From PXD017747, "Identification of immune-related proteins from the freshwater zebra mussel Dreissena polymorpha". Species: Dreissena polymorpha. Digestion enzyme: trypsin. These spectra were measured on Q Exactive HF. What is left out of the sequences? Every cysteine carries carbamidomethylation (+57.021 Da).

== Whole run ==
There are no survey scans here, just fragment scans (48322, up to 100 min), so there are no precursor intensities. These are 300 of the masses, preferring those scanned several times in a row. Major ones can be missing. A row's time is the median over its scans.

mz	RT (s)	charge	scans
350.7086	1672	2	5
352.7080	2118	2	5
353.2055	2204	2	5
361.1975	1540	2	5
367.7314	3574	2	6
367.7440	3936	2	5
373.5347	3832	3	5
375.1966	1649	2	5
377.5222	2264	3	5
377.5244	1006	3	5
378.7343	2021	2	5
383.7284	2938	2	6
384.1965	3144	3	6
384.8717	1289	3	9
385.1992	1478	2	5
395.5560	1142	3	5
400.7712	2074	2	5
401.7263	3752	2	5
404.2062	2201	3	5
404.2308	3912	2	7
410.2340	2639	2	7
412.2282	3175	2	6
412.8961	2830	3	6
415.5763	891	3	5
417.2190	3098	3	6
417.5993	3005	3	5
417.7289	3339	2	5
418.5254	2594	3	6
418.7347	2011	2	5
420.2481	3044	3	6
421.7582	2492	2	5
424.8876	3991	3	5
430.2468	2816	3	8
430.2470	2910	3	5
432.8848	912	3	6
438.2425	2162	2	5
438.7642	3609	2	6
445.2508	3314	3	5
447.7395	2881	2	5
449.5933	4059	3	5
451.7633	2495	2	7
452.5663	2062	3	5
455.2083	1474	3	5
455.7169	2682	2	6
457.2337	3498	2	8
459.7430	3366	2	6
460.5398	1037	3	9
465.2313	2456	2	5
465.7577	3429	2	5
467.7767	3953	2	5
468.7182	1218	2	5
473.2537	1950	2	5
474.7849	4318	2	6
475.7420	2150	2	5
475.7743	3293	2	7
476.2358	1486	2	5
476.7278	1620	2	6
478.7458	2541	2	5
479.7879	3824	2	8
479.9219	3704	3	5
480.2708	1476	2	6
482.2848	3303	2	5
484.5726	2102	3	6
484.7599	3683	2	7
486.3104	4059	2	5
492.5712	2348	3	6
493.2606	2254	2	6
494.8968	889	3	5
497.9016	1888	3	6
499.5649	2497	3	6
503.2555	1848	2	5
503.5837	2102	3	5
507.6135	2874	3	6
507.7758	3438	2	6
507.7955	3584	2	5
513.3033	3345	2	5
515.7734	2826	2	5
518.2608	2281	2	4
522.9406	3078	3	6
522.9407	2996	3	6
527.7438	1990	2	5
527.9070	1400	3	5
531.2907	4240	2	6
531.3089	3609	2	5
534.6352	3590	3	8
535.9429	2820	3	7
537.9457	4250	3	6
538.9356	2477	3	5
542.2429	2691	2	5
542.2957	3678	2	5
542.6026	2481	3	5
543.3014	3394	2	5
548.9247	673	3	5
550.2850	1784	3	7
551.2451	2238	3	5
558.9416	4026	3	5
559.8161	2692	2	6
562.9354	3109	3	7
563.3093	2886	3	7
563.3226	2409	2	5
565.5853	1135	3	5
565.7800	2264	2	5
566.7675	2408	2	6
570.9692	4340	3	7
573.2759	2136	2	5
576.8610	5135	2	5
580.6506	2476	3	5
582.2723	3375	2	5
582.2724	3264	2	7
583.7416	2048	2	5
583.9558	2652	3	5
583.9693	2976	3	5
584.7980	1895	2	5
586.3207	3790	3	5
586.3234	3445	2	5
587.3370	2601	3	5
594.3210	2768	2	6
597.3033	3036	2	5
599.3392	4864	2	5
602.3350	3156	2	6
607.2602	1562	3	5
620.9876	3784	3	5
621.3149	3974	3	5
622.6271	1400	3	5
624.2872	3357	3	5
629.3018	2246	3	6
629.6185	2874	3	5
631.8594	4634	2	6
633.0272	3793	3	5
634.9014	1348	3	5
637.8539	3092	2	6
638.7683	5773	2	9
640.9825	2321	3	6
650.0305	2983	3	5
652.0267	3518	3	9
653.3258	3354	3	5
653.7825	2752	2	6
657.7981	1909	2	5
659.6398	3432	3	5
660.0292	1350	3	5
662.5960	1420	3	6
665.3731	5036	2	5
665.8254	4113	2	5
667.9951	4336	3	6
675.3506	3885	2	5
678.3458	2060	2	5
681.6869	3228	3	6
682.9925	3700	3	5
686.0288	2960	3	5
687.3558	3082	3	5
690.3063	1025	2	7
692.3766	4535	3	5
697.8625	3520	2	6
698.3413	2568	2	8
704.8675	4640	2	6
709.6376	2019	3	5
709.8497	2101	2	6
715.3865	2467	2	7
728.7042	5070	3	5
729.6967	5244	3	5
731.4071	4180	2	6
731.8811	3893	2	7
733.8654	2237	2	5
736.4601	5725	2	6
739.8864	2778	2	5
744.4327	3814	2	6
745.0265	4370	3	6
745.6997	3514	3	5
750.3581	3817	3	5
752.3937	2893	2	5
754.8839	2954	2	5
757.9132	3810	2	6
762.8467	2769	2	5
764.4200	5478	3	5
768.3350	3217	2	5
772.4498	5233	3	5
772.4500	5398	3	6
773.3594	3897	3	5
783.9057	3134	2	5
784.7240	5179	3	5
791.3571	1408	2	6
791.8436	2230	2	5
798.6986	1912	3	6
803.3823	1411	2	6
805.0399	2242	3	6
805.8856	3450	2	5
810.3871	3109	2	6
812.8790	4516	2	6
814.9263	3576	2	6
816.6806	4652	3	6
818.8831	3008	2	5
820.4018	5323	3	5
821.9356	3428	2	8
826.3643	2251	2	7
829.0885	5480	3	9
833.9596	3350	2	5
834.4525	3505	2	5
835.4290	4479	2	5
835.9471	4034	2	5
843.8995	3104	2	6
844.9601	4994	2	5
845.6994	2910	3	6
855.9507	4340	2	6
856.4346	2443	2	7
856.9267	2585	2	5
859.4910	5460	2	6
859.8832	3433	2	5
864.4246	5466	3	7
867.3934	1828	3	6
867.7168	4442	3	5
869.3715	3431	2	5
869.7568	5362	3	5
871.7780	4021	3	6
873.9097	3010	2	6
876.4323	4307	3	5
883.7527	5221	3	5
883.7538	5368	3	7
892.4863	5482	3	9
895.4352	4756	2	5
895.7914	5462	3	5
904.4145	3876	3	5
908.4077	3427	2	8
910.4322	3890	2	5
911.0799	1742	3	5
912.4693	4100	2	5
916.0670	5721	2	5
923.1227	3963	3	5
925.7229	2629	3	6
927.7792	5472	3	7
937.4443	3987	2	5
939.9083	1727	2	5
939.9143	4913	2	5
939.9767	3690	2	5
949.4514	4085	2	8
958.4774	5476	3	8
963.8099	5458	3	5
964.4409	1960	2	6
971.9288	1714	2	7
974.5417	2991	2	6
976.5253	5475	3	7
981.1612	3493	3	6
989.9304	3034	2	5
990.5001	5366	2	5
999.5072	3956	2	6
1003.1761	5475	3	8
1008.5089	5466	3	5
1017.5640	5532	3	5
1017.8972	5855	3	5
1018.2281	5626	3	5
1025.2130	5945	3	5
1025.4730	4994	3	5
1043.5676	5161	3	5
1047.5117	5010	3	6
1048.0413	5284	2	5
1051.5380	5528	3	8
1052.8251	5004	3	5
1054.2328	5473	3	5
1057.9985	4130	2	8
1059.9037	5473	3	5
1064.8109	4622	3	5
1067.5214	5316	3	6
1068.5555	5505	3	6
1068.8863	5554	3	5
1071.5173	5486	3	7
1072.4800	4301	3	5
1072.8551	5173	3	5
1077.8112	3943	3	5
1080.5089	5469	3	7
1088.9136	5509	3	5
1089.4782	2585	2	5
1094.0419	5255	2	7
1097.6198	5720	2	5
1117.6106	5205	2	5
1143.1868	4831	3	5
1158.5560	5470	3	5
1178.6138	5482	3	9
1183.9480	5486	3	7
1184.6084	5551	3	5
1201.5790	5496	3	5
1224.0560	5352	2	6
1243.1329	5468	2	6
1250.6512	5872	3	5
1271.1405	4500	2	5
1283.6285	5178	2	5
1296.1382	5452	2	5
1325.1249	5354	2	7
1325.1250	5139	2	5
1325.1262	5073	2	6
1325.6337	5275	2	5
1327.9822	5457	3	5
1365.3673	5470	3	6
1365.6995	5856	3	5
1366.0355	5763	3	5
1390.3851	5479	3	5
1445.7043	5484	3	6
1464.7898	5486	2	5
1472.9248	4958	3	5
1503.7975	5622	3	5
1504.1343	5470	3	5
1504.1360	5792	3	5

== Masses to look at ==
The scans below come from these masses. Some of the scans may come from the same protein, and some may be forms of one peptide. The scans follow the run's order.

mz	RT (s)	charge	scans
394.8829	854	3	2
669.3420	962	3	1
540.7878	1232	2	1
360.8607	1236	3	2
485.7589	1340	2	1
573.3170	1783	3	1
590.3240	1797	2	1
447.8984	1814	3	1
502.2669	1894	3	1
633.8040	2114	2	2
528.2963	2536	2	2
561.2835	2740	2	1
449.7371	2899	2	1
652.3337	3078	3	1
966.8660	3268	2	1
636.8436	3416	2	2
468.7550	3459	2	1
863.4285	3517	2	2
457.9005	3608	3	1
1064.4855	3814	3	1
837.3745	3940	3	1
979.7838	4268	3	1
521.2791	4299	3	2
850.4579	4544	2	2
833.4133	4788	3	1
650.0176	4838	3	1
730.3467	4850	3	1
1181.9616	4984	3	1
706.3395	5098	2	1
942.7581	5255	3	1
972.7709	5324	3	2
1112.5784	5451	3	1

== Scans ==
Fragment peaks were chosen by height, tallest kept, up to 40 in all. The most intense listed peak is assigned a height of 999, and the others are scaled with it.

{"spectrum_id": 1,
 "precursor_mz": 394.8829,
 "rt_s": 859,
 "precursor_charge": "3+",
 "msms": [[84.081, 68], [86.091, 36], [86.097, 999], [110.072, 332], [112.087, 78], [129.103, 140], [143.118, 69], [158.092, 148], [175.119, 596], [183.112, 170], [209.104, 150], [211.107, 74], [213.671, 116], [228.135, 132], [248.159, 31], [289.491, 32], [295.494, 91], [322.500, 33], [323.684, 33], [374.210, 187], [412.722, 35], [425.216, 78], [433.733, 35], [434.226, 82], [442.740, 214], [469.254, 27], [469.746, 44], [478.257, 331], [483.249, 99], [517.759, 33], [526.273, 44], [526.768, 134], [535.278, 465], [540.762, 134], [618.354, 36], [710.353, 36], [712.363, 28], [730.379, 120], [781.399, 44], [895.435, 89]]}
Peaks accounted for: y1 +R at 175.119 | y5 2+ at 323.684 | y6 2+ +T at 374.210 | y7 2+ +H at 442.740 | y7 3+ at 295.494 | y8 2+ +A at 478.257 | y9 2+ +N at 535.278 | b2 +LN at 228.135 | y1-NH3 at 158.092 | y6-NH3 at 730.379 | y7-H2O 2+ at 433.733 | y7-NH3 2+ at 434.226 | y8-H2O 2+ at 469.254 | y8-NH3 2+ at 469.746 | y9-H2O 2+ at 526.273 | y9-NH3 2+ at 526.768 | b2-NH3 at 211.107 | AH internal at 209.104 | immonium L/I at 86.097 | immonium H at 110.072 | immonium R-NH3 at 112.087
Assignment: LNAHTSRLDR, 98%
From: SUEL-type lectin domain-containing protein (DPMN_096339, A0A9D4L9P8)

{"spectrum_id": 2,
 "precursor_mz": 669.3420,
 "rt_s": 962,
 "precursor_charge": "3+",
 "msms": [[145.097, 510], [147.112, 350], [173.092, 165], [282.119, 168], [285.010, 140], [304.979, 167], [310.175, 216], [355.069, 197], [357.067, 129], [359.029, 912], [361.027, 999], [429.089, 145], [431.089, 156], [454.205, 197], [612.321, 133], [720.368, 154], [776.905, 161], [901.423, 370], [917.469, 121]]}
Peaks accounted for: y1 +K at 147.112 | y2 +Y at 310.175 | y12 2+ at 720.368 | y13 2+ +L at 776.905 | y16 2+ +SGH at 917.469 | b2 +TA at 173.092 | b5 +SGH at 454.205 | a2 at 145.097 | SGH internal at 282.119
Assignment: TASGHLTKPMRDESGKYK, 90%
From: ALIX V-shaped domain-containing protein (DPMN_056792, A0A9D4HTJ0)

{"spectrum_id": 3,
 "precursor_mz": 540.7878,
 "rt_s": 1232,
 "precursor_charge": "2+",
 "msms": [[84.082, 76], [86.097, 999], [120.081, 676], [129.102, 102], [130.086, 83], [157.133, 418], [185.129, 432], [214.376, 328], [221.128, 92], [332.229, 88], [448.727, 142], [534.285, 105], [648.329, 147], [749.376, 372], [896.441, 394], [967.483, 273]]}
Peaks accounted for: y3 +GKK at 332.229 | y5 +SD at 534.285 | y6 +N at 648.329 | y7 +T at 749.376 | y8 +F at 896.441 | y8 2+ at 448.727 | y9 +A at 967.483 | b2 +IA at 185.129 | y1-H2O at 129.102 | y1-NH3 at 130.086 | a2 at 157.133 | immonium K-NH3 at 84.082 | immonium L/I at 86.097 | immonium F at 120.081
Assignment: IAFTNSDGKK, 99%
From: Uncharacterized protein (DPMN_074240, A0A9D4BDW3)

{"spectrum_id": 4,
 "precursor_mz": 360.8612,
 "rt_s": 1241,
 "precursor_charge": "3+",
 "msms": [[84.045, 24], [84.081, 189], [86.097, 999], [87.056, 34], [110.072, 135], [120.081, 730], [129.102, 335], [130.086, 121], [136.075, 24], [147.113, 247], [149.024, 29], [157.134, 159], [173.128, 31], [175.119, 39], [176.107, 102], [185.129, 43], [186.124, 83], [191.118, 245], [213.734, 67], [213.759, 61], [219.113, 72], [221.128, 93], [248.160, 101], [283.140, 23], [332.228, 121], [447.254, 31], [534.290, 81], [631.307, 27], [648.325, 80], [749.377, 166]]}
Same neutral mass as scan 3, in a different charge state and at about the same time. The peaks in common include scan 3's b2, y3, y5, y6 and y7.
Peaks accounted for: y1 +K at 147.113 | y3 +GK at 332.228 | y4 +D at 447.254 | y5 +S at 534.290 | y6 +N at 648.325 | y7 +T at 749.377 | b2 +IA at 185.129 | y1-H2O at 129.102 | y1-NH3 at 130.086 | y6-NH3 at 631.307 | a2 at 157.134 | GK internal at 186.124 | AF-CO internal at 191.118 | AF internal at 219.113 | immonium K-NH3 at 84.081 | immonium L/I at 86.097 | immonium N at 87.056 | immonium F at 120.081
Assignment: IAFTNSDGKK, 99%
From: Uncharacterized protein (DPMN_074240, A0A9D4BDW3)

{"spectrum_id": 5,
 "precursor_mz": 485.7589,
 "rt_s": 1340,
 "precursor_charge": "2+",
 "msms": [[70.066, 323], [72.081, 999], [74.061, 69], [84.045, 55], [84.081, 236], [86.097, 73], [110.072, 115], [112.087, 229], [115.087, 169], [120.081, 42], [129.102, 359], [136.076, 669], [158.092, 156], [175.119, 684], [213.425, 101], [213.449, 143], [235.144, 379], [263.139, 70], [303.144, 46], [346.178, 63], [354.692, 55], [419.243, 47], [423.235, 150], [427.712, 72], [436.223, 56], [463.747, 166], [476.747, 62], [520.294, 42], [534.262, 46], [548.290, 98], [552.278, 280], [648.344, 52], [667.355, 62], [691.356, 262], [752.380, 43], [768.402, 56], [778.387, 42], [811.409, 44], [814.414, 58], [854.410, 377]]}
Peaks accounted for: y1 +R at 175.119 | y3 +FT at 423.235 | y4 +E at 552.278 | y5 2+ +R at 354.692 | y6 2+ +Y at 436.223 | b2 +VY at 263.139 | b3 +R at 419.243 | y1-NH3 at 158.092 | y4-H2O at 534.262 | y5-NH3 at 691.356 | y5-NH3 2+ at 346.178 | y6-NH3 at 854.410 | y6-NH3 2+ at 427.712 | b6-H2O at 778.387 | a2 at 235.144 | immonium V at 72.081 | immonium T at 74.061 | immonium E-H2O at 84.045 | immonium R-NH3 at 112.087 | immonium F at 120.081 | immonium Y at 136.076
Assignment: VYREFTR, 95%
From: SHSP domain-containing protein (DPMN_013538, A0A9D4S2L9)

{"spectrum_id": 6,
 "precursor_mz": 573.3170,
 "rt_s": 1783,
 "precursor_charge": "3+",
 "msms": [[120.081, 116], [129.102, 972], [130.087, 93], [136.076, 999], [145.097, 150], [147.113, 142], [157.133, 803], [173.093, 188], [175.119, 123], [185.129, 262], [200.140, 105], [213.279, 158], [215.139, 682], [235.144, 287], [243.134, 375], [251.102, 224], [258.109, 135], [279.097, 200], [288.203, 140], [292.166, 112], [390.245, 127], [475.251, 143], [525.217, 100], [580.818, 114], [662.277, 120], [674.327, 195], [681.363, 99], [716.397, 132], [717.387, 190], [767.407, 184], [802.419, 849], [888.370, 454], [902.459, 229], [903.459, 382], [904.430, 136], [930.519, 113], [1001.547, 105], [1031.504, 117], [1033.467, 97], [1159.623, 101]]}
Peaks accounted for: y1 +K at 147.113 | y3 +SR at 390.245 | y6 +PWE at 802.419 | y7 +K at 930.519 | y8 +A at 1001.547 | y10 +GT at 1159.623 | y12 2+ +TT at 681.363 | y14 2+ +TA at 767.407 | b2 +AI at 185.129 | b8 at 717.387 | y1-H2O at 129.102 | y1-NH3 at 130.087 | a2 at 157.133
Assignment: AITATTGTAKPWESRK, 90%
From: Uncharacterized protein (DPMN_036568, A0A9D4M9N4)
Likely co-fragmented peptide: IEGEAAVEQAK (2+), giving b2 at 243.134 | y4 at 475.251 | y7 at 716.397 | y9 at 902.459 | y10 at 1031.504

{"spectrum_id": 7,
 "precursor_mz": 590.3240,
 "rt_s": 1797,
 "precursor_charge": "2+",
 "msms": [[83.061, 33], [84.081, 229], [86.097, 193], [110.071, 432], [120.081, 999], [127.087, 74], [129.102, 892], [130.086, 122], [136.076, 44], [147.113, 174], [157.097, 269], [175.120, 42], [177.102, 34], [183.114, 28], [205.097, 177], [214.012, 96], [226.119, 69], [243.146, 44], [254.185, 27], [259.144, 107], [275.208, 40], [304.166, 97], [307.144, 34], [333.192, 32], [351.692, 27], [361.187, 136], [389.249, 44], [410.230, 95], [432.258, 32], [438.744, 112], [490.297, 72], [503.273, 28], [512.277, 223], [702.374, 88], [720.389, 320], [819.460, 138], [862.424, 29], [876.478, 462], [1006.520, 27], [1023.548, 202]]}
Peaks accounted for: y1 +K at 147.113 | y2 +K at 275.208 | y3 +N at 389.249 | y4 +T at 490.297 | y6 +ET at 720.389 | y7 +V at 819.460 | y7 2+ at 410.230 | y8 +G at 876.478 | y8 2+ at 438.744 | y9 +F at 1023.548 | y9 2+ at 512.277 | b2 +GV at 157.097 | b3 +F at 304.166 | b4 +G at 361.187 | y1-NH3 at 130.086 | y6-H2O at 702.374 | y6-H2O 2+ at 351.692 | y9-NH3 at 1006.520 | y9-H2O 2+ at 503.273 | a2 at 129.102 | a4 at 333.192 | FG-CO internal at 177.102 | FG internal at 205.097 | NK internal at 243.146 | immonium K-NH3 at 84.081 | immonium F at 120.081
Assignment: GVFGVETTNKK, 99%
From: Chloride intracellular channel (DPMN_043868, A0A9D4D3I0)

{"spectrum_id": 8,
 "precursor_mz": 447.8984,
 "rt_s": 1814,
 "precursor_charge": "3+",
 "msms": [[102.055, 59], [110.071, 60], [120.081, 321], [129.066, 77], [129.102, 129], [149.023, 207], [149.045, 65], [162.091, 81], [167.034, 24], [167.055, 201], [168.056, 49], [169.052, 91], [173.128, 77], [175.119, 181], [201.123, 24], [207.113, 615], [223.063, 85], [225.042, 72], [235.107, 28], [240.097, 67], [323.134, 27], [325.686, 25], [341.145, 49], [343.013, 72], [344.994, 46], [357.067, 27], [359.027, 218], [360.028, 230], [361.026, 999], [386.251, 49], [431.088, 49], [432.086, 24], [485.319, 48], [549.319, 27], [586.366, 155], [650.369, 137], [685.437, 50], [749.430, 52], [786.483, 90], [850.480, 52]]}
Peaks accounted for: y1 +R at 175.119 | y4 +VM(+15.99)K at 549.319 | y5 +T at 650.369 | y5 2+ at 325.686 | y6 +V at 749.430 | y7 +T at 850.480 | b2 +SF at 235.107 | y3-CH4SO at 386.251 | y4-CH4SO at 485.319 | y5-CH4SO at 586.366 | y6-CH4SO at 685.437 | y7-CH4SO at 786.483 | a2 at 207.113 | immonium E at 102.055 | immonium F at 120.081
Assignment: SFEQTVTVM(+15.99)KR, 99%
From: SUEL-type lectin domain-containing protein (DPMN_096339, A0A9D4L9P8)

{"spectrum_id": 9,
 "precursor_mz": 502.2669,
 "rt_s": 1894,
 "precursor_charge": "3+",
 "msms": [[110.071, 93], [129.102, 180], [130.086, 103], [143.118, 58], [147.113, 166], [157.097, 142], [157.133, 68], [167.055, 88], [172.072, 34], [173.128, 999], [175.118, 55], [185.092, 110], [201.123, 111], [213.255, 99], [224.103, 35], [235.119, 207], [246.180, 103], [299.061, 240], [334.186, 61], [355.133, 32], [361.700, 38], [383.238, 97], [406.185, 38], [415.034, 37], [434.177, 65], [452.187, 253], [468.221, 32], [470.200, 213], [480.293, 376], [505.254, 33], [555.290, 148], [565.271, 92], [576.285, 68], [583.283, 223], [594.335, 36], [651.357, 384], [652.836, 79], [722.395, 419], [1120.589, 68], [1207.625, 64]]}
Peaks accounted for: y1 +K at 147.113 | y2 +V at 246.180 | y3 +H at 383.238 | y4 +P at 480.293 | y5 +N at 594.335 | y6 +G at 651.357 | y7 +A at 722.395 | y7 2+ at 361.700 | y13 at 1120.589 | y14 +S at 1207.625 | y15 2+ +P at 652.836 | b2 +SL at 201.123 | y1-H2O at 129.102 | y1-NH3 at 130.086 | a2 at 173.128 | PS-CO internal at 157.097 | GN internal at 172.072 | PS internal at 185.092 | PH internal at 235.119 | PHV internal at 334.186 | GNPH internal at 406.185 | immonium H at 110.071
Assignment: SLPSGGGGGLAGNPHVK, 99%
From: ALIX V-shaped domain-containing protein (DPMN_056792, A0A9D4HTJ0)

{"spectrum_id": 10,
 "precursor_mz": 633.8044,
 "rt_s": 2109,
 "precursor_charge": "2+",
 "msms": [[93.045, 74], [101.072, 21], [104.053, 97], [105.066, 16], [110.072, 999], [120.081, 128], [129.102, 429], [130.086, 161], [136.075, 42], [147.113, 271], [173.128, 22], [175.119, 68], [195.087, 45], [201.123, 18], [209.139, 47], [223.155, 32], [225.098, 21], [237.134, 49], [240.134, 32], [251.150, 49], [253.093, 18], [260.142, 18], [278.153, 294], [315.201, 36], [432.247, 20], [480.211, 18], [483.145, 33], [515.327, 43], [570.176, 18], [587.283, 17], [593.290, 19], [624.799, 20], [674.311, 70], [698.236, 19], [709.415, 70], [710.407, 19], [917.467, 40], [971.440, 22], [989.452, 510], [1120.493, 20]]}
Peaks accounted for: y1 +K at 147.113 | y2 +M at 278.153 | y4 +SD at 480.211 | y5 +I at 593.290 | b6 at 674.311 | b9 +ISD at 989.452 | b10 +M at 1120.493 | y1-H2O at 129.102 | y1-NH3 at 130.086 | y2-H2O at 260.142 | b9-H2O at 971.440 | precursor-H2O 2+ at 624.799 | immonium M at 104.053
Assignment: SSIDRDISDMK, 90%
From: SUEL-type lectin domain-containing protein (DPMN_096339, A0A9D4L9P8)

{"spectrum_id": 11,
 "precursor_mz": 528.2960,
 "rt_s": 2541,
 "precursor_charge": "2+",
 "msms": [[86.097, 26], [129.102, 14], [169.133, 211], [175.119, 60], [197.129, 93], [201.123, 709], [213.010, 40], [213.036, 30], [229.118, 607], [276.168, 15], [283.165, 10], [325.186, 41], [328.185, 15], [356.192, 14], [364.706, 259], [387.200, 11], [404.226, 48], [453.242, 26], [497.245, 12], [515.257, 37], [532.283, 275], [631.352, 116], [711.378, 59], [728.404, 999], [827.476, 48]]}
Peaks accounted for: y1 +R at 175.119 | y2 +T at 276.168 | y3 +Q at 404.226 | y4 +Q at 532.283 | y5 +V at 631.352 | y6 +P at 728.404 | y6 2+ at 364.706 | y7 +V at 827.476 | b2 +DL at 229.118 | b3 +V at 328.185 | y3-NH3 at 387.200 | y4-NH3 at 515.257 | y6-NH3 at 711.378 | y6-NH3 2+ at 356.192 | a2 at 201.123 | VP-CO internal at 169.133 | VP internal at 197.129 | PVQ internal at 325.186 | PVQQ internal at 453.242 | immonium L/I at 86.097
Assignment: DLVPVQQTR, 99%
From: Uncharacterized protein (DPMN_036568, A0A9D4M9N4)

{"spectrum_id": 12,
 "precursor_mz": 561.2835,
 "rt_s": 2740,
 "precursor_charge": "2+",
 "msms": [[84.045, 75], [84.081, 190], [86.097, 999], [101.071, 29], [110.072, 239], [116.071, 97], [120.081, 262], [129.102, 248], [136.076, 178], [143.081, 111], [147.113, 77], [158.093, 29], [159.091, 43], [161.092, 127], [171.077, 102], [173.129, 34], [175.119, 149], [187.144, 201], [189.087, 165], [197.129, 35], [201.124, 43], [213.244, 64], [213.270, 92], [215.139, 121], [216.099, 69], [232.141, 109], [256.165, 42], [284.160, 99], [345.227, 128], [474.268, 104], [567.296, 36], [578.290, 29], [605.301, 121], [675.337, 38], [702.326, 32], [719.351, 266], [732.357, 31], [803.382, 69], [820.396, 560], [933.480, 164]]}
Peaks accounted for: y1 +R at 175.119 | y2 +G at 232.141 | y3 +I at 345.227 | y4 +E at 474.268 | y5 +M at 605.301 | y6 +N at 719.351 | y7 +T at 820.396 | y8 +I at 933.480 | b2 +ST at 189.087 | y1-NH3 at 158.093 | y6-NH3 at 702.326 | b2-H2O at 171.077 | b3-H2O at 284.160 | a2 at 161.092 | TI-CO internal at 187.144 | TI-H2O internal at 197.129 | TI internal at 215.139 | TN internal at 216.099 | immonium E-H2O at 84.045 | immonium L/I at 86.097
Assignment: STITNMEIGR, 99%
From: ALIX V-shaped domain-containing protein (DPMN_056792, A0A9D4HTJ0)

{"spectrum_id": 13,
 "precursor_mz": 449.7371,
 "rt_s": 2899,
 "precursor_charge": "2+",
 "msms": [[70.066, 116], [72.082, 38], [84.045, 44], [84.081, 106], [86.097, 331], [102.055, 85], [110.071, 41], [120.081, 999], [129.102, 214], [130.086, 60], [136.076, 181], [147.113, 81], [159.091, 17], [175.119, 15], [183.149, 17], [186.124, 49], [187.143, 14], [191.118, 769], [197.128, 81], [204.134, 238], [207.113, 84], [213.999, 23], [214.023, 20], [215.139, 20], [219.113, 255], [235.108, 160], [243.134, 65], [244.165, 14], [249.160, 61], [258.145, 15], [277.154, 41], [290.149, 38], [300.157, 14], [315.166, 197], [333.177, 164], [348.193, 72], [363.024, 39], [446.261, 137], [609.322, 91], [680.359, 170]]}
Peaks accounted for: y1 +K at 147.113 | y2 +G at 204.134 | y3 +E at 333.177 | y4 +L at 446.261 | y5 +Y at 609.322 | y6 +A at 680.359 | b2 +AF at 219.113 | b3 +A at 290.149 | y1-H2O at 129.102 | y1-NH3 at 130.086 | y2-H2O at 186.124 | y3-H2O at 315.166 | a2 at 191.118 | AY-CO internal at 207.113 | LE-CO internal at 215.139 | AY internal at 235.108 | LE internal at 243.134 | YL-CO internal at 249.160 | YL internal at 277.154 | LEG internal at 300.157 | AYL internal at 348.193 | immonium E-H2O at 84.045 | immonium K-NH3 at 84.081 | immonium L/I at 86.097 | immonium E at 102.055 | immonium F at 120.081 | immonium Y at 136.076
Assignment: AFAYLEGK, 99%
From: Uncharacterized protein (DPMN_036568, A0A9D4M9N4)

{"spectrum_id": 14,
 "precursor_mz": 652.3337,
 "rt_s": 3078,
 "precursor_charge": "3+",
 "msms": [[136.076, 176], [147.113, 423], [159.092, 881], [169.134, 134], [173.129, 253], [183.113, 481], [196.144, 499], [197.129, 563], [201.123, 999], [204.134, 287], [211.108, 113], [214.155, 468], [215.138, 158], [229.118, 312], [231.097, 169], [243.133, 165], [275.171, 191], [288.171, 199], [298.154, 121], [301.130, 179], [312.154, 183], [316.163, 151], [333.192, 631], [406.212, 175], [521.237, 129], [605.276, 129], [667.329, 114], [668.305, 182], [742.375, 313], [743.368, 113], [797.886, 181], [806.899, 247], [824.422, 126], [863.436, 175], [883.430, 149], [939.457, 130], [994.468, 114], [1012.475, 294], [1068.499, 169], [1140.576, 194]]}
Peaks accounted for: y1 +K at 147.113 | y2 +G at 204.134 | y3 +A at 275.171 | y4 +M at 406.212 | y5 +D at 521.237 | y6 +F at 668.305 | y8 +SK at 883.430 | y9 +E at 1012.475 | y10 +K at 1140.576 | y13 2+ +TEL at 742.375 | y14 2+ +E at 806.899 | y15 2+ +I at 863.436 | b2 +EV at 229.118 | y9-H2O at 994.468 | y14-H2O 2+ at 797.886 | b2-H2O at 211.108 | a2 at 201.123 | IE-CO internal at 215.138 | ET internal at 231.097 | IE internal at 243.133
Assignment: EVIETELKESKFDMAGK as its M+1 isotope, 99%
From: ALIX V-shaped domain-containing protein (DPMN_056792, A0A9D4HTJ0)

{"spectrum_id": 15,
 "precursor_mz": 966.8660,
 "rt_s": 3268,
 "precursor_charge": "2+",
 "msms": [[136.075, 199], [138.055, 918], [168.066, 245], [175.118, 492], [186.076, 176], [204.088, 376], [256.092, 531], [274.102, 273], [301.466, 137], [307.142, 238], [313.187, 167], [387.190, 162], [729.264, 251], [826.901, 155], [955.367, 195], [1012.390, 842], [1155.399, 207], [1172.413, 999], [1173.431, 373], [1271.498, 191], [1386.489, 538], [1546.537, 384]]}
Peaks accounted for: y2 +CK at 307.142 | y5 +CDF at 729.264 | y7 +PE at 955.367 | y8 +G at 1012.390 | y9 +C at 1172.413 | y10 +V at 1271.498 | y11 +D at 1386.489 | y12 +C at 1546.537 | b3 +GSE at 274.102 | b4 +I at 387.190 | y9-NH3 at 1155.399 | b3-H2O at 256.092
Assignment: GSEICDVCGPECDFCK, 99%
From: Uncharacterized protein (DPMN_036568, A0A9D4M9N4)

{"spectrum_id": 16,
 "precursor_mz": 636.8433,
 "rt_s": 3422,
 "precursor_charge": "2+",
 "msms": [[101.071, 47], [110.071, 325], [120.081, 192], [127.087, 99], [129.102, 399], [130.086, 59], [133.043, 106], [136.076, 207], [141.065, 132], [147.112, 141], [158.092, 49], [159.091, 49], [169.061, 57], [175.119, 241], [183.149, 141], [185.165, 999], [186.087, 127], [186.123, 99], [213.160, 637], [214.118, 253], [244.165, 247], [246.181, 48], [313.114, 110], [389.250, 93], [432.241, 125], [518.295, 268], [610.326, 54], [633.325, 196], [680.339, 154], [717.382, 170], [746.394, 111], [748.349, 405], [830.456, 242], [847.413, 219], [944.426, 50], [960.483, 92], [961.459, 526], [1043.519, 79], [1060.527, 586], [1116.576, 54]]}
Peaks accounted for: y1 +R at 175.119 | y3 +LT at 389.250 | y4 +E at 518.295 | y5 +D at 633.325 | y6 +D at 748.349 | y7 +V at 847.413 | y8 +N at 961.459 | y9 +V at 1060.527 | b2 +VI at 213.160 | y1-NH3 at 158.092 | y8-NH3 at 944.426 | a2 at 185.165 | VN-CO internal at 186.123 | VN internal at 214.118
Assignment: VIVNVDDELTR, 99%
From: Neurexin (DPMN_039745, A0A9D4CVD1)

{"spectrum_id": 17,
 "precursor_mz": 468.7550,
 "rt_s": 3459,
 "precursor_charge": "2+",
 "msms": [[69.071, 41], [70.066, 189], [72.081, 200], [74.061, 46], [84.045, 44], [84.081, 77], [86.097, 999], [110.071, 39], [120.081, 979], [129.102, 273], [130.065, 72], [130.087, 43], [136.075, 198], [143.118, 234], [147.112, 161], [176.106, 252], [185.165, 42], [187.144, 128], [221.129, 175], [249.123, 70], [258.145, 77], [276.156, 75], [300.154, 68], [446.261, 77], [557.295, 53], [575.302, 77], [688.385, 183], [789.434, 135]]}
Peaks accounted for: y1 +K at 147.112 | y2 +E at 276.156 | y4 +GL at 446.261 | y5 +E at 575.302 | y6 +I at 688.385 | y7 +T at 789.434 | b2 +FT at 249.123 | y1-H2O at 129.102 | y1-NH3 at 130.087 | y2-H2O at 258.145 | y5-H2O at 557.295 | a2 at 221.129 | IEG internal at 300.154 | immonium T at 74.061 | immonium E-H2O at 84.045 | immonium K-NH3 at 84.081 | immonium L/I at 86.097 | immonium F at 120.081
Assignment: FTIEGLEK, 99%
From: Microtubule-associated protein RP/EB family member 1 (DPMN_155014, A0A9D4J7I1)

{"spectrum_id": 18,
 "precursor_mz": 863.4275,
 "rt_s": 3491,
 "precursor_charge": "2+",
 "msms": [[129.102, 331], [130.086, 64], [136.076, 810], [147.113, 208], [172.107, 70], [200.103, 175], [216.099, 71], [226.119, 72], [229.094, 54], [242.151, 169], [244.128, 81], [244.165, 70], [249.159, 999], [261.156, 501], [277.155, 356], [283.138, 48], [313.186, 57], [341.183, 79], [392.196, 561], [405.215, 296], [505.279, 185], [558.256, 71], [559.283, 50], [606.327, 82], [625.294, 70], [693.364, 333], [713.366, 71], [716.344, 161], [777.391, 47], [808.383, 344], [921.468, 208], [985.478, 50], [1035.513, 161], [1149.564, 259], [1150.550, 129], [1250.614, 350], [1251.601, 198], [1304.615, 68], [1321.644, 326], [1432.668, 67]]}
Peaks accounted for: y1 +K at 147.113 | y2 +N at 261.156 | y3 +M at 392.196 | y4 +I at 505.279 | y5 +T at 606.327 | y6 +S at 693.364 | y7 +D at 808.383 | y8 +L at 921.468 | y9 +N at 1035.513 | y10 +N at 1149.564 | y11 +T at 1250.614 | y12 +A at 1321.644 | b2 +YL at 277.155 | b3 +Q at 405.215 | y1-H2O at 129.102 | y1-NH3 at 130.086 | y2-NH3 at 244.128 | y12-NH3 at 1304.615 | y13-NH3 at 1432.668 | y13-H2O 2+ at 716.344 | b5-H2O at 559.283 | a2 at 249.159 | QA-CO internal at 172.107 | QA internal at 200.103 | TN internal at 216.099 | NN internal at 229.094 | LQ internal at 242.151 | LQA internal at 313.186 | immonium Y at 136.076
Assignment: YLQATNNLDSTIMNK, 99%
From: Uncharacterized protein (DPMN_036568, A0A9D4M9N4)

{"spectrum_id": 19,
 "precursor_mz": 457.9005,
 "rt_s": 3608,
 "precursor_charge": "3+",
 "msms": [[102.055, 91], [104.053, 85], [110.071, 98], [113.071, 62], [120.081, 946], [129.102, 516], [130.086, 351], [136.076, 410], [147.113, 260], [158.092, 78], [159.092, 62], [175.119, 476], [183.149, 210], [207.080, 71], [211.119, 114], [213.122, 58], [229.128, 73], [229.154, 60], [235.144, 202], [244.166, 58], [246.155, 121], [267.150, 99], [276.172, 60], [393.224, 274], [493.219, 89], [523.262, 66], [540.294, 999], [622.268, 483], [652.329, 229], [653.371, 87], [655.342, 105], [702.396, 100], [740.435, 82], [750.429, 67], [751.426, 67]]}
Peaks accounted for: y1 +R at 175.119 | y2 +A at 246.155 | y3 +F at 393.224 | y4 +F at 540.294 | y5 +I at 653.371 | y6 +P at 750.429 | b2 +KF at 276.172 | b4 +GC at 493.219 | b5 +E at 622.268 | y1-NH3 at 158.092 | y2-NH3 at 229.128 | y4-NH3 at 523.262 | immonium E at 102.055 | immonium F at 120.081
Assignment: KFGCEPIFFAR, 99%
From: N-acetylgalactosamine kinase (DPMN_060696, A0A9D4C6E5)

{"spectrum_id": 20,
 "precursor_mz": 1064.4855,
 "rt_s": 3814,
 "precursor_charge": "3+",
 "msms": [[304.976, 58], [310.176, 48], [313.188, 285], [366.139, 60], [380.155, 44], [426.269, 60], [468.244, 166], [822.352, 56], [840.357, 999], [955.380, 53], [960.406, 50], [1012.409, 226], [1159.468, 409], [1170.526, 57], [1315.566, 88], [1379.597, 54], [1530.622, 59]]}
Peaks accounted for: y2 +YK at 310.176 | y4 +GT at 468.244 | y7 +PCD at 840.357 | y8 +D at 955.380 | y9 +G at 1012.409 | y10 +F at 1159.468 | y12 +GV at 1315.566 | y14 +TN at 1530.622 | b3 +VVN at 313.188 | b4 +L at 426.269 | y7-H2O at 822.352
Assignment: VVNLCNGKNQCSITATNGVFGDPCDGTYK as its M+2 isotope, 35%; alternatively VVNLCN(+0.98)GKNQCSITATNGVFGDPCDGTYK as its M+1 isotope, 25%; alternatively VVNLCNGKNQCSITATN(+0.98)GVFGDPCDGTYK as its M+1 isotope, 25%
From: SUEL-type lectin domain-containing protein (DPMN_096339, A0A9D4L9P8)

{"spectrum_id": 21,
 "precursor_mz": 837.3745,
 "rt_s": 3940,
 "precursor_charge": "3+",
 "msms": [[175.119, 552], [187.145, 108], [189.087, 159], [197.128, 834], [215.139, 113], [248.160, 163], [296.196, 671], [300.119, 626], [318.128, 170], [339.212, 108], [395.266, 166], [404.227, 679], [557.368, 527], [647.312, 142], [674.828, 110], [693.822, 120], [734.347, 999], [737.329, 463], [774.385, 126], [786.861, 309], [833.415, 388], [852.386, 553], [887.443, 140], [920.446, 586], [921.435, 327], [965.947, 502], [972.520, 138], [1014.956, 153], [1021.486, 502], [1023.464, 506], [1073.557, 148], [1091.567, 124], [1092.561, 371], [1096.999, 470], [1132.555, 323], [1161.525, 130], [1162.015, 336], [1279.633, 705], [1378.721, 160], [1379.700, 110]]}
Peaks accounted for: -
Assignment: no peptide assigned

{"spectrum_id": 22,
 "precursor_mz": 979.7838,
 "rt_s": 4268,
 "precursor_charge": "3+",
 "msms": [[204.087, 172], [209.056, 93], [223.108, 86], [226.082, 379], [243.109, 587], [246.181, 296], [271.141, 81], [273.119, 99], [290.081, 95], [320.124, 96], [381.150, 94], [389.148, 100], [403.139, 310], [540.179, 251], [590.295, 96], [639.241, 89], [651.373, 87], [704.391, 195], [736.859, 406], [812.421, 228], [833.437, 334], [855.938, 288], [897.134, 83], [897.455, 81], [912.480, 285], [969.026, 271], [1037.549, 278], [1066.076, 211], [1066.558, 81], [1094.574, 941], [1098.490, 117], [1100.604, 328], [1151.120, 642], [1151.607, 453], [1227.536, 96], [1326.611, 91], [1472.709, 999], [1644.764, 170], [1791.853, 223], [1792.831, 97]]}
Peaks accounted for: y2 +VK at 246.181 | y5 +YLE at 651.373 | y9 at 1100.604 | y12 +PCD at 1472.709 | y12 2+ at 736.859 | y14 +GD at 1644.764 | b2 +NQ at 243.109 | b3 +C at 403.139 | b2-NH3 at 226.082 | NGV internal at 271.141 | TNG internal at 273.119 | FGD internal at 320.124
Assignment: NQCSITATNGVFGDPCDGTYKYLEVK, 90%
From: SUEL-type lectin domain-containing protein (DPMN_096339, A0A9D4L9P8)

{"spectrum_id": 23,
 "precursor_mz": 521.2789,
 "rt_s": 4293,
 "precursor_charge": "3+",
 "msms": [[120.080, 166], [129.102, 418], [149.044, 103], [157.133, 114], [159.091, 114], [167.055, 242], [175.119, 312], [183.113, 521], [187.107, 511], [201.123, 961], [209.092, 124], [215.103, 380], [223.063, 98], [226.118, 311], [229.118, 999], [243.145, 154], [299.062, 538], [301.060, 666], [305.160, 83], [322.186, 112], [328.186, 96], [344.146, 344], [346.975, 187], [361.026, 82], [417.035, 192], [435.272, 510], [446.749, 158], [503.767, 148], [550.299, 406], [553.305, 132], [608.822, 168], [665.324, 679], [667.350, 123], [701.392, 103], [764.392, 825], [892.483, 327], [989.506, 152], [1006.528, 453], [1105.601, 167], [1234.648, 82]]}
Peaks accounted for: y1 +R at 175.119 | y2 +F at 322.186 | y3 +L at 435.272 | y4 +D at 550.299 | y5 +D at 665.324 | y6 +V at 764.392 | y7 +K at 892.483 | y7 2+ at 446.749 | y8 +N at 1006.528 | y8 2+ at 503.767 | y9 +V at 1105.601 | y9 2+ at 553.305 | y10 +E at 1234.648 | y11 2+ +V at 667.350 | b2 +LD at 229.118 | b3 +V at 328.186 | y2-NH3 at 305.160 | y8-NH3 at 989.506 | y10-H2O 2+ at 608.822 | a2 at 201.123 | DV-CO internal at 187.107 | DV internal at 215.103 | NK internal at 243.145 | DVE internal at 344.146 | immonium F at 120.080
Assignment: LDVEVNKVDDLFR, 99%
From: SUEL-type lectin domain-containing protein (DPMN_096339, A0A9D4L9P8)

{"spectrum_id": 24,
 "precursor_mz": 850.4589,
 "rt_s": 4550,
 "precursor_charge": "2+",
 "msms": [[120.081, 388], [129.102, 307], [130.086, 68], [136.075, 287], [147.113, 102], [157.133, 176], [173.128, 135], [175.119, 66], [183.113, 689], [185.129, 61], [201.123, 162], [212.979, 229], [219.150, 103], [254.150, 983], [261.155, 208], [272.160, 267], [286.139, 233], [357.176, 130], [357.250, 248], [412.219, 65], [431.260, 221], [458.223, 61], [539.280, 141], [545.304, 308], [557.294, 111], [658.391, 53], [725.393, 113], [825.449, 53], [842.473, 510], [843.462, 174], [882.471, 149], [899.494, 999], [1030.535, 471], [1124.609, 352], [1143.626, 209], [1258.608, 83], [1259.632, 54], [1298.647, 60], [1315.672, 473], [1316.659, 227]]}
Peaks accounted for: y1 +K at 147.113 | y2 +N at 261.155 | y4 +GL at 431.260 | y5 +N at 545.304 | y6 +I at 658.391 | y8 +PS at 842.473 | y9 +G at 899.494 | y10 +M at 1030.535 | y11 +L at 1143.626 | y13 +GD at 1315.672 | b2 +VT at 201.123 | b3 +A at 272.160 | b6 +IGD at 557.294 | y1-H2O at 129.102 | y1-NH3 at 130.086 | y8-NH3 at 825.449 | y9-NH3 at 882.471 | y13-NH3 at 1298.647 | b2-H2O at 183.113 | b3-H2O at 254.150 | b6-H2O at 539.280 | a2 at 173.128 | AI-CO internal at 157.133 | AI internal at 185.129 | IGD internal at 286.139 | AIGD internal at 357.176 | PSIN internal at 412.219
Assignment: VTAIGDLMGPSINGLNK, 99%
From: Uncharacterized protein (DPMN_036568, A0A9D4M9N4)

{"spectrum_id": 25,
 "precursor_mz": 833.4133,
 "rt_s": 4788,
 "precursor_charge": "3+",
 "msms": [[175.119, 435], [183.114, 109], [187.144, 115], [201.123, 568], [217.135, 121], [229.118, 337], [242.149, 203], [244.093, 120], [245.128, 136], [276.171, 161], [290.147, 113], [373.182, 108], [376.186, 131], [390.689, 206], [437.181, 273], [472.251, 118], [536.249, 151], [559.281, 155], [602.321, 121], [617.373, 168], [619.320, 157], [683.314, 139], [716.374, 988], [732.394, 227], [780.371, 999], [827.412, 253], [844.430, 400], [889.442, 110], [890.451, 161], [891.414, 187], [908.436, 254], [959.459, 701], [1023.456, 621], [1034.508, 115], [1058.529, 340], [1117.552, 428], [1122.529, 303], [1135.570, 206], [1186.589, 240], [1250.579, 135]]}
Peaks accounted for: y1 +R at 175.119 | y2 +D at 290.147 | y3 +M(+15.99) at 437.181 | y4 +V at 536.249 | y5 +F at 683.314 | y6 +P at 780.371 | y6 2+ at 390.689 | y7 +Q at 908.436 | y8 +D at 1023.456 | y9 +V at 1122.529 | y10 +Q at 1250.579 | b2 +DL at 229.118 | b3 +F at 376.186 | b5 +KL at 617.373 | b6 +D at 732.394 | b8 +TG at 890.451 | b10 +SG at 1034.508 | b11 +T at 1135.570 | y3-CH4SO at 373.182 | y4-CH4SO at 472.251 | y5-CH4SO at 619.320 | y6-CH4SO at 716.374 | y7-CH4SO at 844.430 | y7-NH3 at 891.414 | y8-CH4SO at 959.459 | y9-CH4SO at 1058.529 | y10-CH4SO at 1186.589 | b11-H2O at 1117.552 | b11-H2O 2+ at 559.281 | a2 at 201.123 | precursor-H2O 3+ at 827.412 | PF-CO internal at 217.135 | LQ internal at 242.149 | DQ internal at 244.093 | PF internal at 245.128 | FK internal at 276.171
Assignment: DLFKLDTGSGTLQVDQPFVM(+15.99)DR, 99%
From: SHSP domain-containing protein (DPMN_013538, A0A9D4S2L9)

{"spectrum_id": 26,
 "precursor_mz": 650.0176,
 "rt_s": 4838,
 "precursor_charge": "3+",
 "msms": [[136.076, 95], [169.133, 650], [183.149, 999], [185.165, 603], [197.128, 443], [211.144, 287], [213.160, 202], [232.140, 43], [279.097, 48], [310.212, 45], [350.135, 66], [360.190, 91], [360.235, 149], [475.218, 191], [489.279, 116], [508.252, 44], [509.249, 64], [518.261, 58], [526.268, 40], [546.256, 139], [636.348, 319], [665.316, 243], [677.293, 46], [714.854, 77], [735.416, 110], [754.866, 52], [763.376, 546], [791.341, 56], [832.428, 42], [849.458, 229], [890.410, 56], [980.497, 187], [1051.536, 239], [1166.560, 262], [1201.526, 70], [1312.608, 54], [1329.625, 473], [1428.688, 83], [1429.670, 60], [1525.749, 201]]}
Peaks accounted for: y3 +GRK at 360.235 | y4 +E at 489.279 | y5 +F at 636.348 | y6 +V at 735.416 | y7 +N at 849.458 | y8 +M at 980.497 | y9 +A at 1051.536 | y9 2+ at 526.268 | y10 +D at 1166.560 | y11 +Y at 1329.625 | y11 2+ at 665.316 | y12 +V at 1428.688 | y12 2+ at 714.854 | y13 +P at 1525.749 | y13 2+ at 763.376 | b2 +IV at 213.160 | b3 +P at 310.212 | y7-NH3 at 832.428 | y11-NH3 at 1312.608 | y13-NH3 2+ at 754.866 | a2 at 185.165 | VP-CO internal at 169.133 | PI-CO internal at 183.149 | VP internal at 197.128 | PI internal at 211.144 | YD internal at 279.097 | YDA internal at 350.135 | PVY internal at 360.190 | PVYD internal at 475.218 | PVYDA internal at 546.256 | PVYDAM internal at 677.293 | immonium Y at 136.076
Assignment: IVPIPVYDAMNVFEGRK, 99%
From: ALIX V-shaped domain-containing protein (DPMN_056792, A0A9D4HTJ0)

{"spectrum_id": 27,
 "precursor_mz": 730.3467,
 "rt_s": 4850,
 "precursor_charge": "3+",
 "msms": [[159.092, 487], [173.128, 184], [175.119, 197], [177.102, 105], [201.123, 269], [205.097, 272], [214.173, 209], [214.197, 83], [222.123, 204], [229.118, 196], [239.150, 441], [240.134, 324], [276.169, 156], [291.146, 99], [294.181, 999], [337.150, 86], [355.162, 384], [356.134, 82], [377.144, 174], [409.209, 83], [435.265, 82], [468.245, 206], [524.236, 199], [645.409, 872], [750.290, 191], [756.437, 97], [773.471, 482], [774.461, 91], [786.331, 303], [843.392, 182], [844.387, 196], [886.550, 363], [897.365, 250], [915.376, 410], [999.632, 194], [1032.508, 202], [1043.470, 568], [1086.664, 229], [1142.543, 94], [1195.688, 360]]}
Peaks accounted for: y2 +FK at 294.181 | y3 +D at 409.209 | y4 +D at 524.236 | y6 +FD at 786.331 | y7 +E at 915.376 | y8 +K at 1043.470 | y9 +V at 1142.543 | y2-H2O at 276.169 | y7-H2O at 897.365 | b2-H2O at 239.150 | b2-NH3 at 240.134 | b3-NH3 at 355.162 | b4-NH3 at 468.245 | b7-NH3 at 844.387 | DL-CO internal at 201.123 | DL internal at 229.118 | FND internal at 377.144 | immonium W at 159.092
Assignment: QKDLFNDWVKEFDDDFK, 90%
From: SHSP domain-containing protein (DPMN_013538, A0A9D4S2L9)

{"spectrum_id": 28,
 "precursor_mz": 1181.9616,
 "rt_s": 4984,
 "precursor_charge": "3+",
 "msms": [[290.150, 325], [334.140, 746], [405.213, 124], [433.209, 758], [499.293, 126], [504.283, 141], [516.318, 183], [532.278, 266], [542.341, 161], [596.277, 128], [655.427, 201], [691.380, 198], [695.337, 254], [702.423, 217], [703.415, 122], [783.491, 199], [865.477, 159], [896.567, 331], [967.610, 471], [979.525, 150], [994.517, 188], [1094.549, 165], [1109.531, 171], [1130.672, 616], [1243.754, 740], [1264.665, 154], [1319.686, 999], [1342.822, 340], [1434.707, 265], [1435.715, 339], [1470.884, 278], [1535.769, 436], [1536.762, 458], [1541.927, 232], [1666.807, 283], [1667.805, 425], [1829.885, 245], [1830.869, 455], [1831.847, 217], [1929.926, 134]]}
Peaks accounted for: y5 at 542.341 | y6 +L at 655.427 | y7 +Q at 783.491 | y8 +L at 896.567 | y9 +A at 967.610 | y10 +Y at 1130.672 | y11 +L at 1243.754 | y12 +V at 1342.822 | y13 +Q at 1470.884 | y14 +A at 1541.927 | b3 +AFA at 290.150 | b6 +YLE at 695.337 | b9 +GKV at 979.525 | b10 +D at 1094.549 | b12 +GL at 1264.665 | b28 2+ at 1536.762 | b26-H2O 2+ at 1435.715 | QVLY internal at 504.283
Assignment: AFAYLEGKVDGLTDTYEQAQVLYALQLAARPK as its M+1 isotope, 98%
From: Uncharacterized protein (DPMN_036568, A0A9D4M9N4)

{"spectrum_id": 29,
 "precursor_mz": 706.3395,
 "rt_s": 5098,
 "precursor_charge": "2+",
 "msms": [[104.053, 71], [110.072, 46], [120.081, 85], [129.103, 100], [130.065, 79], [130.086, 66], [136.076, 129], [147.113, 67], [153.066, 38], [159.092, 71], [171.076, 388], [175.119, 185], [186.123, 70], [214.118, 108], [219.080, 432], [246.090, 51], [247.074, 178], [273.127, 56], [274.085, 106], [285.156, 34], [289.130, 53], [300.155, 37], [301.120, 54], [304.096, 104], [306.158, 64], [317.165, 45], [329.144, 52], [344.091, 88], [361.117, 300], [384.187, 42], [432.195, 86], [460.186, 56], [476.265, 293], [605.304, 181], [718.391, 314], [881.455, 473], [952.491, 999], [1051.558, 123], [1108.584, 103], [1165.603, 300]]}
Peaks accounted for: y1 +R at 175.119 | y2 +M at 306.158 | y4 +GL at 476.265 | y5 +E at 605.304 | y6 +L at 718.391 | y7 +Y at 881.455 | y8 +A at 952.491 | y9 +V at 1051.558 | y10 +G at 1108.584 | y11 +G at 1165.603 | b2 +DM at 247.074 | b3 +G at 304.096 | b4 +G at 361.117 | b5 +V at 460.186 | y2-NH3 at 289.130 | a2 at 219.080 | GGV internal at 214.118 | MGG internal at 246.090 | GGVA internal at 285.156 | LEG internal at 300.155 | immonium M at 104.053 | immonium Y at 136.076
Assignment: DMGGVAYLEGLMR, 99%
From: ALIX V-shaped domain-containing protein (DPMN_056792, A0A9D4HTJ0)

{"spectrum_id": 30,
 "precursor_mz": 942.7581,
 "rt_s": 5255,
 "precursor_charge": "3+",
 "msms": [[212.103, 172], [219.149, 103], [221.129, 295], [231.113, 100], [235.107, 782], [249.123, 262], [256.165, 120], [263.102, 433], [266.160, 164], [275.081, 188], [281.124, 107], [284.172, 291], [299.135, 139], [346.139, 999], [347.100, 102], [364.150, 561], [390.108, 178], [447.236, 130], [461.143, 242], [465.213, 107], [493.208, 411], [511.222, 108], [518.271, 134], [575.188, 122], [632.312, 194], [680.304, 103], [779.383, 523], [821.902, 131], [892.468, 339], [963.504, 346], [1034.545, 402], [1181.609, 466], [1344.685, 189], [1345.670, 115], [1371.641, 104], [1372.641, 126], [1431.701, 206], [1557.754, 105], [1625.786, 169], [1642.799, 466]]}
Peaks accounted for: y2 +HK at 284.172 | y3 +Y at 447.236 | y4 +A at 518.271 | y5 +N at 632.312 | y6 +F at 779.383 | y7 +L at 892.468 | y8 +A at 963.504 | y9 +A at 1034.545 | y10 +F at 1181.609 | y11 +Y at 1344.685 | y12 +S at 1431.701 | y14 +PN at 1642.799 | y14 2+ at 821.902 | b2 +DF at 263.102 | b3 +T at 364.150 | b4 +F at 511.222 | y2-H2O at 266.160 | y14-NH3 at 1625.786 | b3-H2O at 346.139 | b4-H2O at 493.208 | a2 at 235.107 | NP internal at 212.103 | FT-CO internal at 221.129 | FT-H2O internal at 231.113 | FT internal at 249.123 | AAL internal at 256.165 | NC internal at 275.081 | PNS-H2O internal at 281.124 | PNS internal at 299.135 | CDA internal at 347.100 | NCD internal at 390.108 | NCDA internal at 461.143 | PNSYFA internal at 680.304
Assignment: DFTFVNCDANPNSYFAALFNAYHK, 99%
From: Sushi domain-containing protein (DPMN_100300, A0A9D4LH93)

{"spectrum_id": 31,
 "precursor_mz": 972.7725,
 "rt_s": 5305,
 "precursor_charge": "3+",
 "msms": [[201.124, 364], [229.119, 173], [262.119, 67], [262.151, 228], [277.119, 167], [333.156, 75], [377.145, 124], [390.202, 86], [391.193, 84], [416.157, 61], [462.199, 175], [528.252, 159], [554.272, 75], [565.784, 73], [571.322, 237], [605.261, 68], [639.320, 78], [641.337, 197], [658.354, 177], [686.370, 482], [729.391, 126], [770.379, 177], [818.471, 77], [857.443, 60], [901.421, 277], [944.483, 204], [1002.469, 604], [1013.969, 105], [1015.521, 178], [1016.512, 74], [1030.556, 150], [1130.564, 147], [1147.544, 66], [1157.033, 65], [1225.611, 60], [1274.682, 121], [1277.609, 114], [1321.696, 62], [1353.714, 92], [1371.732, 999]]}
Peaks accounted for: y2 +SR at 262.151 | y3 +E at 391.193 | y4 +H at 528.252 | y5 +L at 641.337 | y6 +E at 770.379 | y7 +M at 901.421 | y8 +T at 1002.469 | y9 +K at 1130.564 | y9 2+ at 565.784 | y10 2+ +F at 639.320 | y16 2+ at 1013.969 | b2 +DL at 229.119 | b5 +FND at 605.261 | b9 at 1147.544 | a2 at 201.124 | FN internal at 262.119 | EF internal at 277.119 | FND internal at 377.145 | NDW internal at 416.157
Assignment: DLFNDWVKEFDDDFKTMELHESR, 99%
From: SHSP domain-containing protein (DPMN_013538, A0A9D4S2L9)
Likely co-fragmented peptide: AMEAGGQTTFCLQMENMASQASPGIER (3+), giving y5 at 571.322 | y6 at 658.354 | y7 at 729.391 | y8 at 857.443 | y9 at 944.483 | y10 at 1015.521

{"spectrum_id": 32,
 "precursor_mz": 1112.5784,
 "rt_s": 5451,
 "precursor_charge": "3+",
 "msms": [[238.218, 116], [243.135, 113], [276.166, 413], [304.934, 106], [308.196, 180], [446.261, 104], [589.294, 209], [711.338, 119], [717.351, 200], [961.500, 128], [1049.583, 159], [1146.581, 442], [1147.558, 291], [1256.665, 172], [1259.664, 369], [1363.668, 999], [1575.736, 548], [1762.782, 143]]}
Peaks accounted for: y2 +TR at 276.166 | y5 +PTD at 589.294 | y7 +GA at 717.351 | y13 at 1363.668 | y15 +PD at 1575.736 | b11 at 1146.581 | b12 +I at 1259.664
Assignment: KNAVGDLDVYAILLSWPDPGTFMLGAPTDTR as its M+2 isotope, 60%
From: alpha-L-fucosidase (DPMN_005267, A0A9D4RWN6), if the peptide is right

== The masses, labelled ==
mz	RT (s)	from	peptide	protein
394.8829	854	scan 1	LNAHTSRLDR	SUEL-type lectin domain-containing protein (A0A9D4L9P8)
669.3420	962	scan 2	TASGHLTKPMRDESGKYK	ALIX V-shaped domain-containing protein (A0A9D4HTJ0)
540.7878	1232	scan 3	IAFTNSDGKK	Uncharacterized protein (A0A9D4BDW3)
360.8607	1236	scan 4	IAFTNSDGKK	Uncharacterized protein (A0A9D4BDW3)
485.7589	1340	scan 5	VYREFTR	SHSP domain-containing protein (A0A9D4S2L9)
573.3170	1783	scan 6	AITATTGTAKPWESRK	Uncharacterized protein (A0A9D4M9N4)
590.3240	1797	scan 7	GVFGVETTNKK	Chloride intracellular channel (A0A9D4D3I0)
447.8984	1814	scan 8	SFEQTVTVM(+15.99)KR	SUEL-type lectin domain-containing protein (A0A9D4L9P8)
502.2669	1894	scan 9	SLPSGGGGGLAGNPHVK	ALIX V-shaped domain-containing protein (A0A9D4HTJ0)
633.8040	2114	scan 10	SSIDRDISDMK	SUEL-type lectin domain-containing protein (A0A9D4L9P8)
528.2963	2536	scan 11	DLVPVQQTR	Uncharacterized protein (A0A9D4M9N4)
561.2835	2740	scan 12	STITNMEIGR	ALIX V-shaped domain-containing protein (A0A9D4HTJ0)
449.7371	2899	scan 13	AFAYLEGK	Uncharacterized protein (A0A9D4M9N4)
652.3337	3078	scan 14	EVIETELKESKFDMAGK as its M+1 isotope	ALIX V-shaped domain-containing protein (A0A9D4HTJ0)
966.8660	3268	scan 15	GSEICDVCGPECDFCK	Uncharacterized protein (A0A9D4M9N4)
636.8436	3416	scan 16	VIVNVDDELTR	Neurexin (A0A9D4CVD1)
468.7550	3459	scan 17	FTIEGLEK	Microtubule-associated protein RP/EB family member 1 (A0A9D4J7I1)
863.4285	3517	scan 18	YLQATNNLDSTIMNK	Uncharacterized protein (A0A9D4M9N4)
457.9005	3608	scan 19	KFGCEPIFFAR	N-acetylgalactosamine kinase (A0A9D4C6E5)
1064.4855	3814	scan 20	VVNLCNGKNQCSITATNGVFGDPCDGTYK as its M+2 isotope (uncertain)	SUEL-type lectin domain-containing protein (A0A9D4L9P8)
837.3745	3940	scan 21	unknown	-
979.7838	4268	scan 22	NQCSITATNGVFGDPCDGTYKYLEVK	SUEL-type lectin domain-containing protein (A0A9D4L9P8)
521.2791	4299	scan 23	LDVEVNKVDDLFR	SUEL-type lectin domain-containing protein (A0A9D4L9P8)
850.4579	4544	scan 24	VTAIGDLMGPSINGLNK	Uncharacterized protein (A0A9D4M9N4)
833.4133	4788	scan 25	DLFKLDTGSGTLQVDQPFVM(+15.99)DR	SHSP domain-containing protein (A0A9D4S2L9)
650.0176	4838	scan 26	IVPIPVYDAMNVFEGRK	ALIX V-shaped domain-containing protein (A0A9D4HTJ0)
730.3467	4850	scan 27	QKDLFNDWVKEFDDDFK	SHSP domain-containing protein (A0A9D4S2L9)
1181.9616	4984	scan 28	AFAYLEGKVDGLTDTYEQAQVLYALQLAARPK as its M+1 isotope	Uncharacterized protein (A0A9D4M9N4)
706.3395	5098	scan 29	DMGGVAYLEGLMR	ALIX V-shaped domain-containing protein (A0A9D4HTJ0)
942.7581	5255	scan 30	DFTFVNCDANPNSYFAALFNAYHK	Sushi domain-containing protein (A0A9D4LH93)
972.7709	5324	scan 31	DLFNDWVKEFDDDFKTMELHESR	SHSP domain-containing protein (A0A9D4S2L9)
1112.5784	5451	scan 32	KNAVGDLDVYAILLSWPDPGTFMLGAPTDTR as its M+2 isotope (uncertain)	alpha-L-fucosidase (A0A9D4RWN6), if the peptide is right

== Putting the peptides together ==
- Scans 1, 8, 10, 20, 22 and 23: 6 peptides of SUEL-type lectin domain-containing protein (DPMN_096339, A0A9D4L9P8). These scans cover residues 40-50, 102-111, 176-186, 247-259 and 332-365 of its 369 residues.
- Scans 2, 9, 12, 14, 26 and 29: 6 peptides of ALIX V-shaped domain-containing protein (DPMN_056792, A0A9D4HTJ0). These scans cover residues 21-47, 89-101, 142-159, 196-212 and 229-245 of its 336 residues.
- Scans 5, 25, 27 and 31: 4 peptides of SHSP domain-containing protein (DPMN_013538, A0A9D4S2L9). These scans cover residues 19-43, 56-77 and 121-127 of its 176 residues.
- Scans 6, 11, 13, 15, 18, 24 and 28: 7 peptides of Uncharacterized protein (DPMN_036568, A0A9D4M9N4). These scans cover residues 52-60, 271-287, 312-326, 451-482, 506-521 and 773-788 of its 789 residues.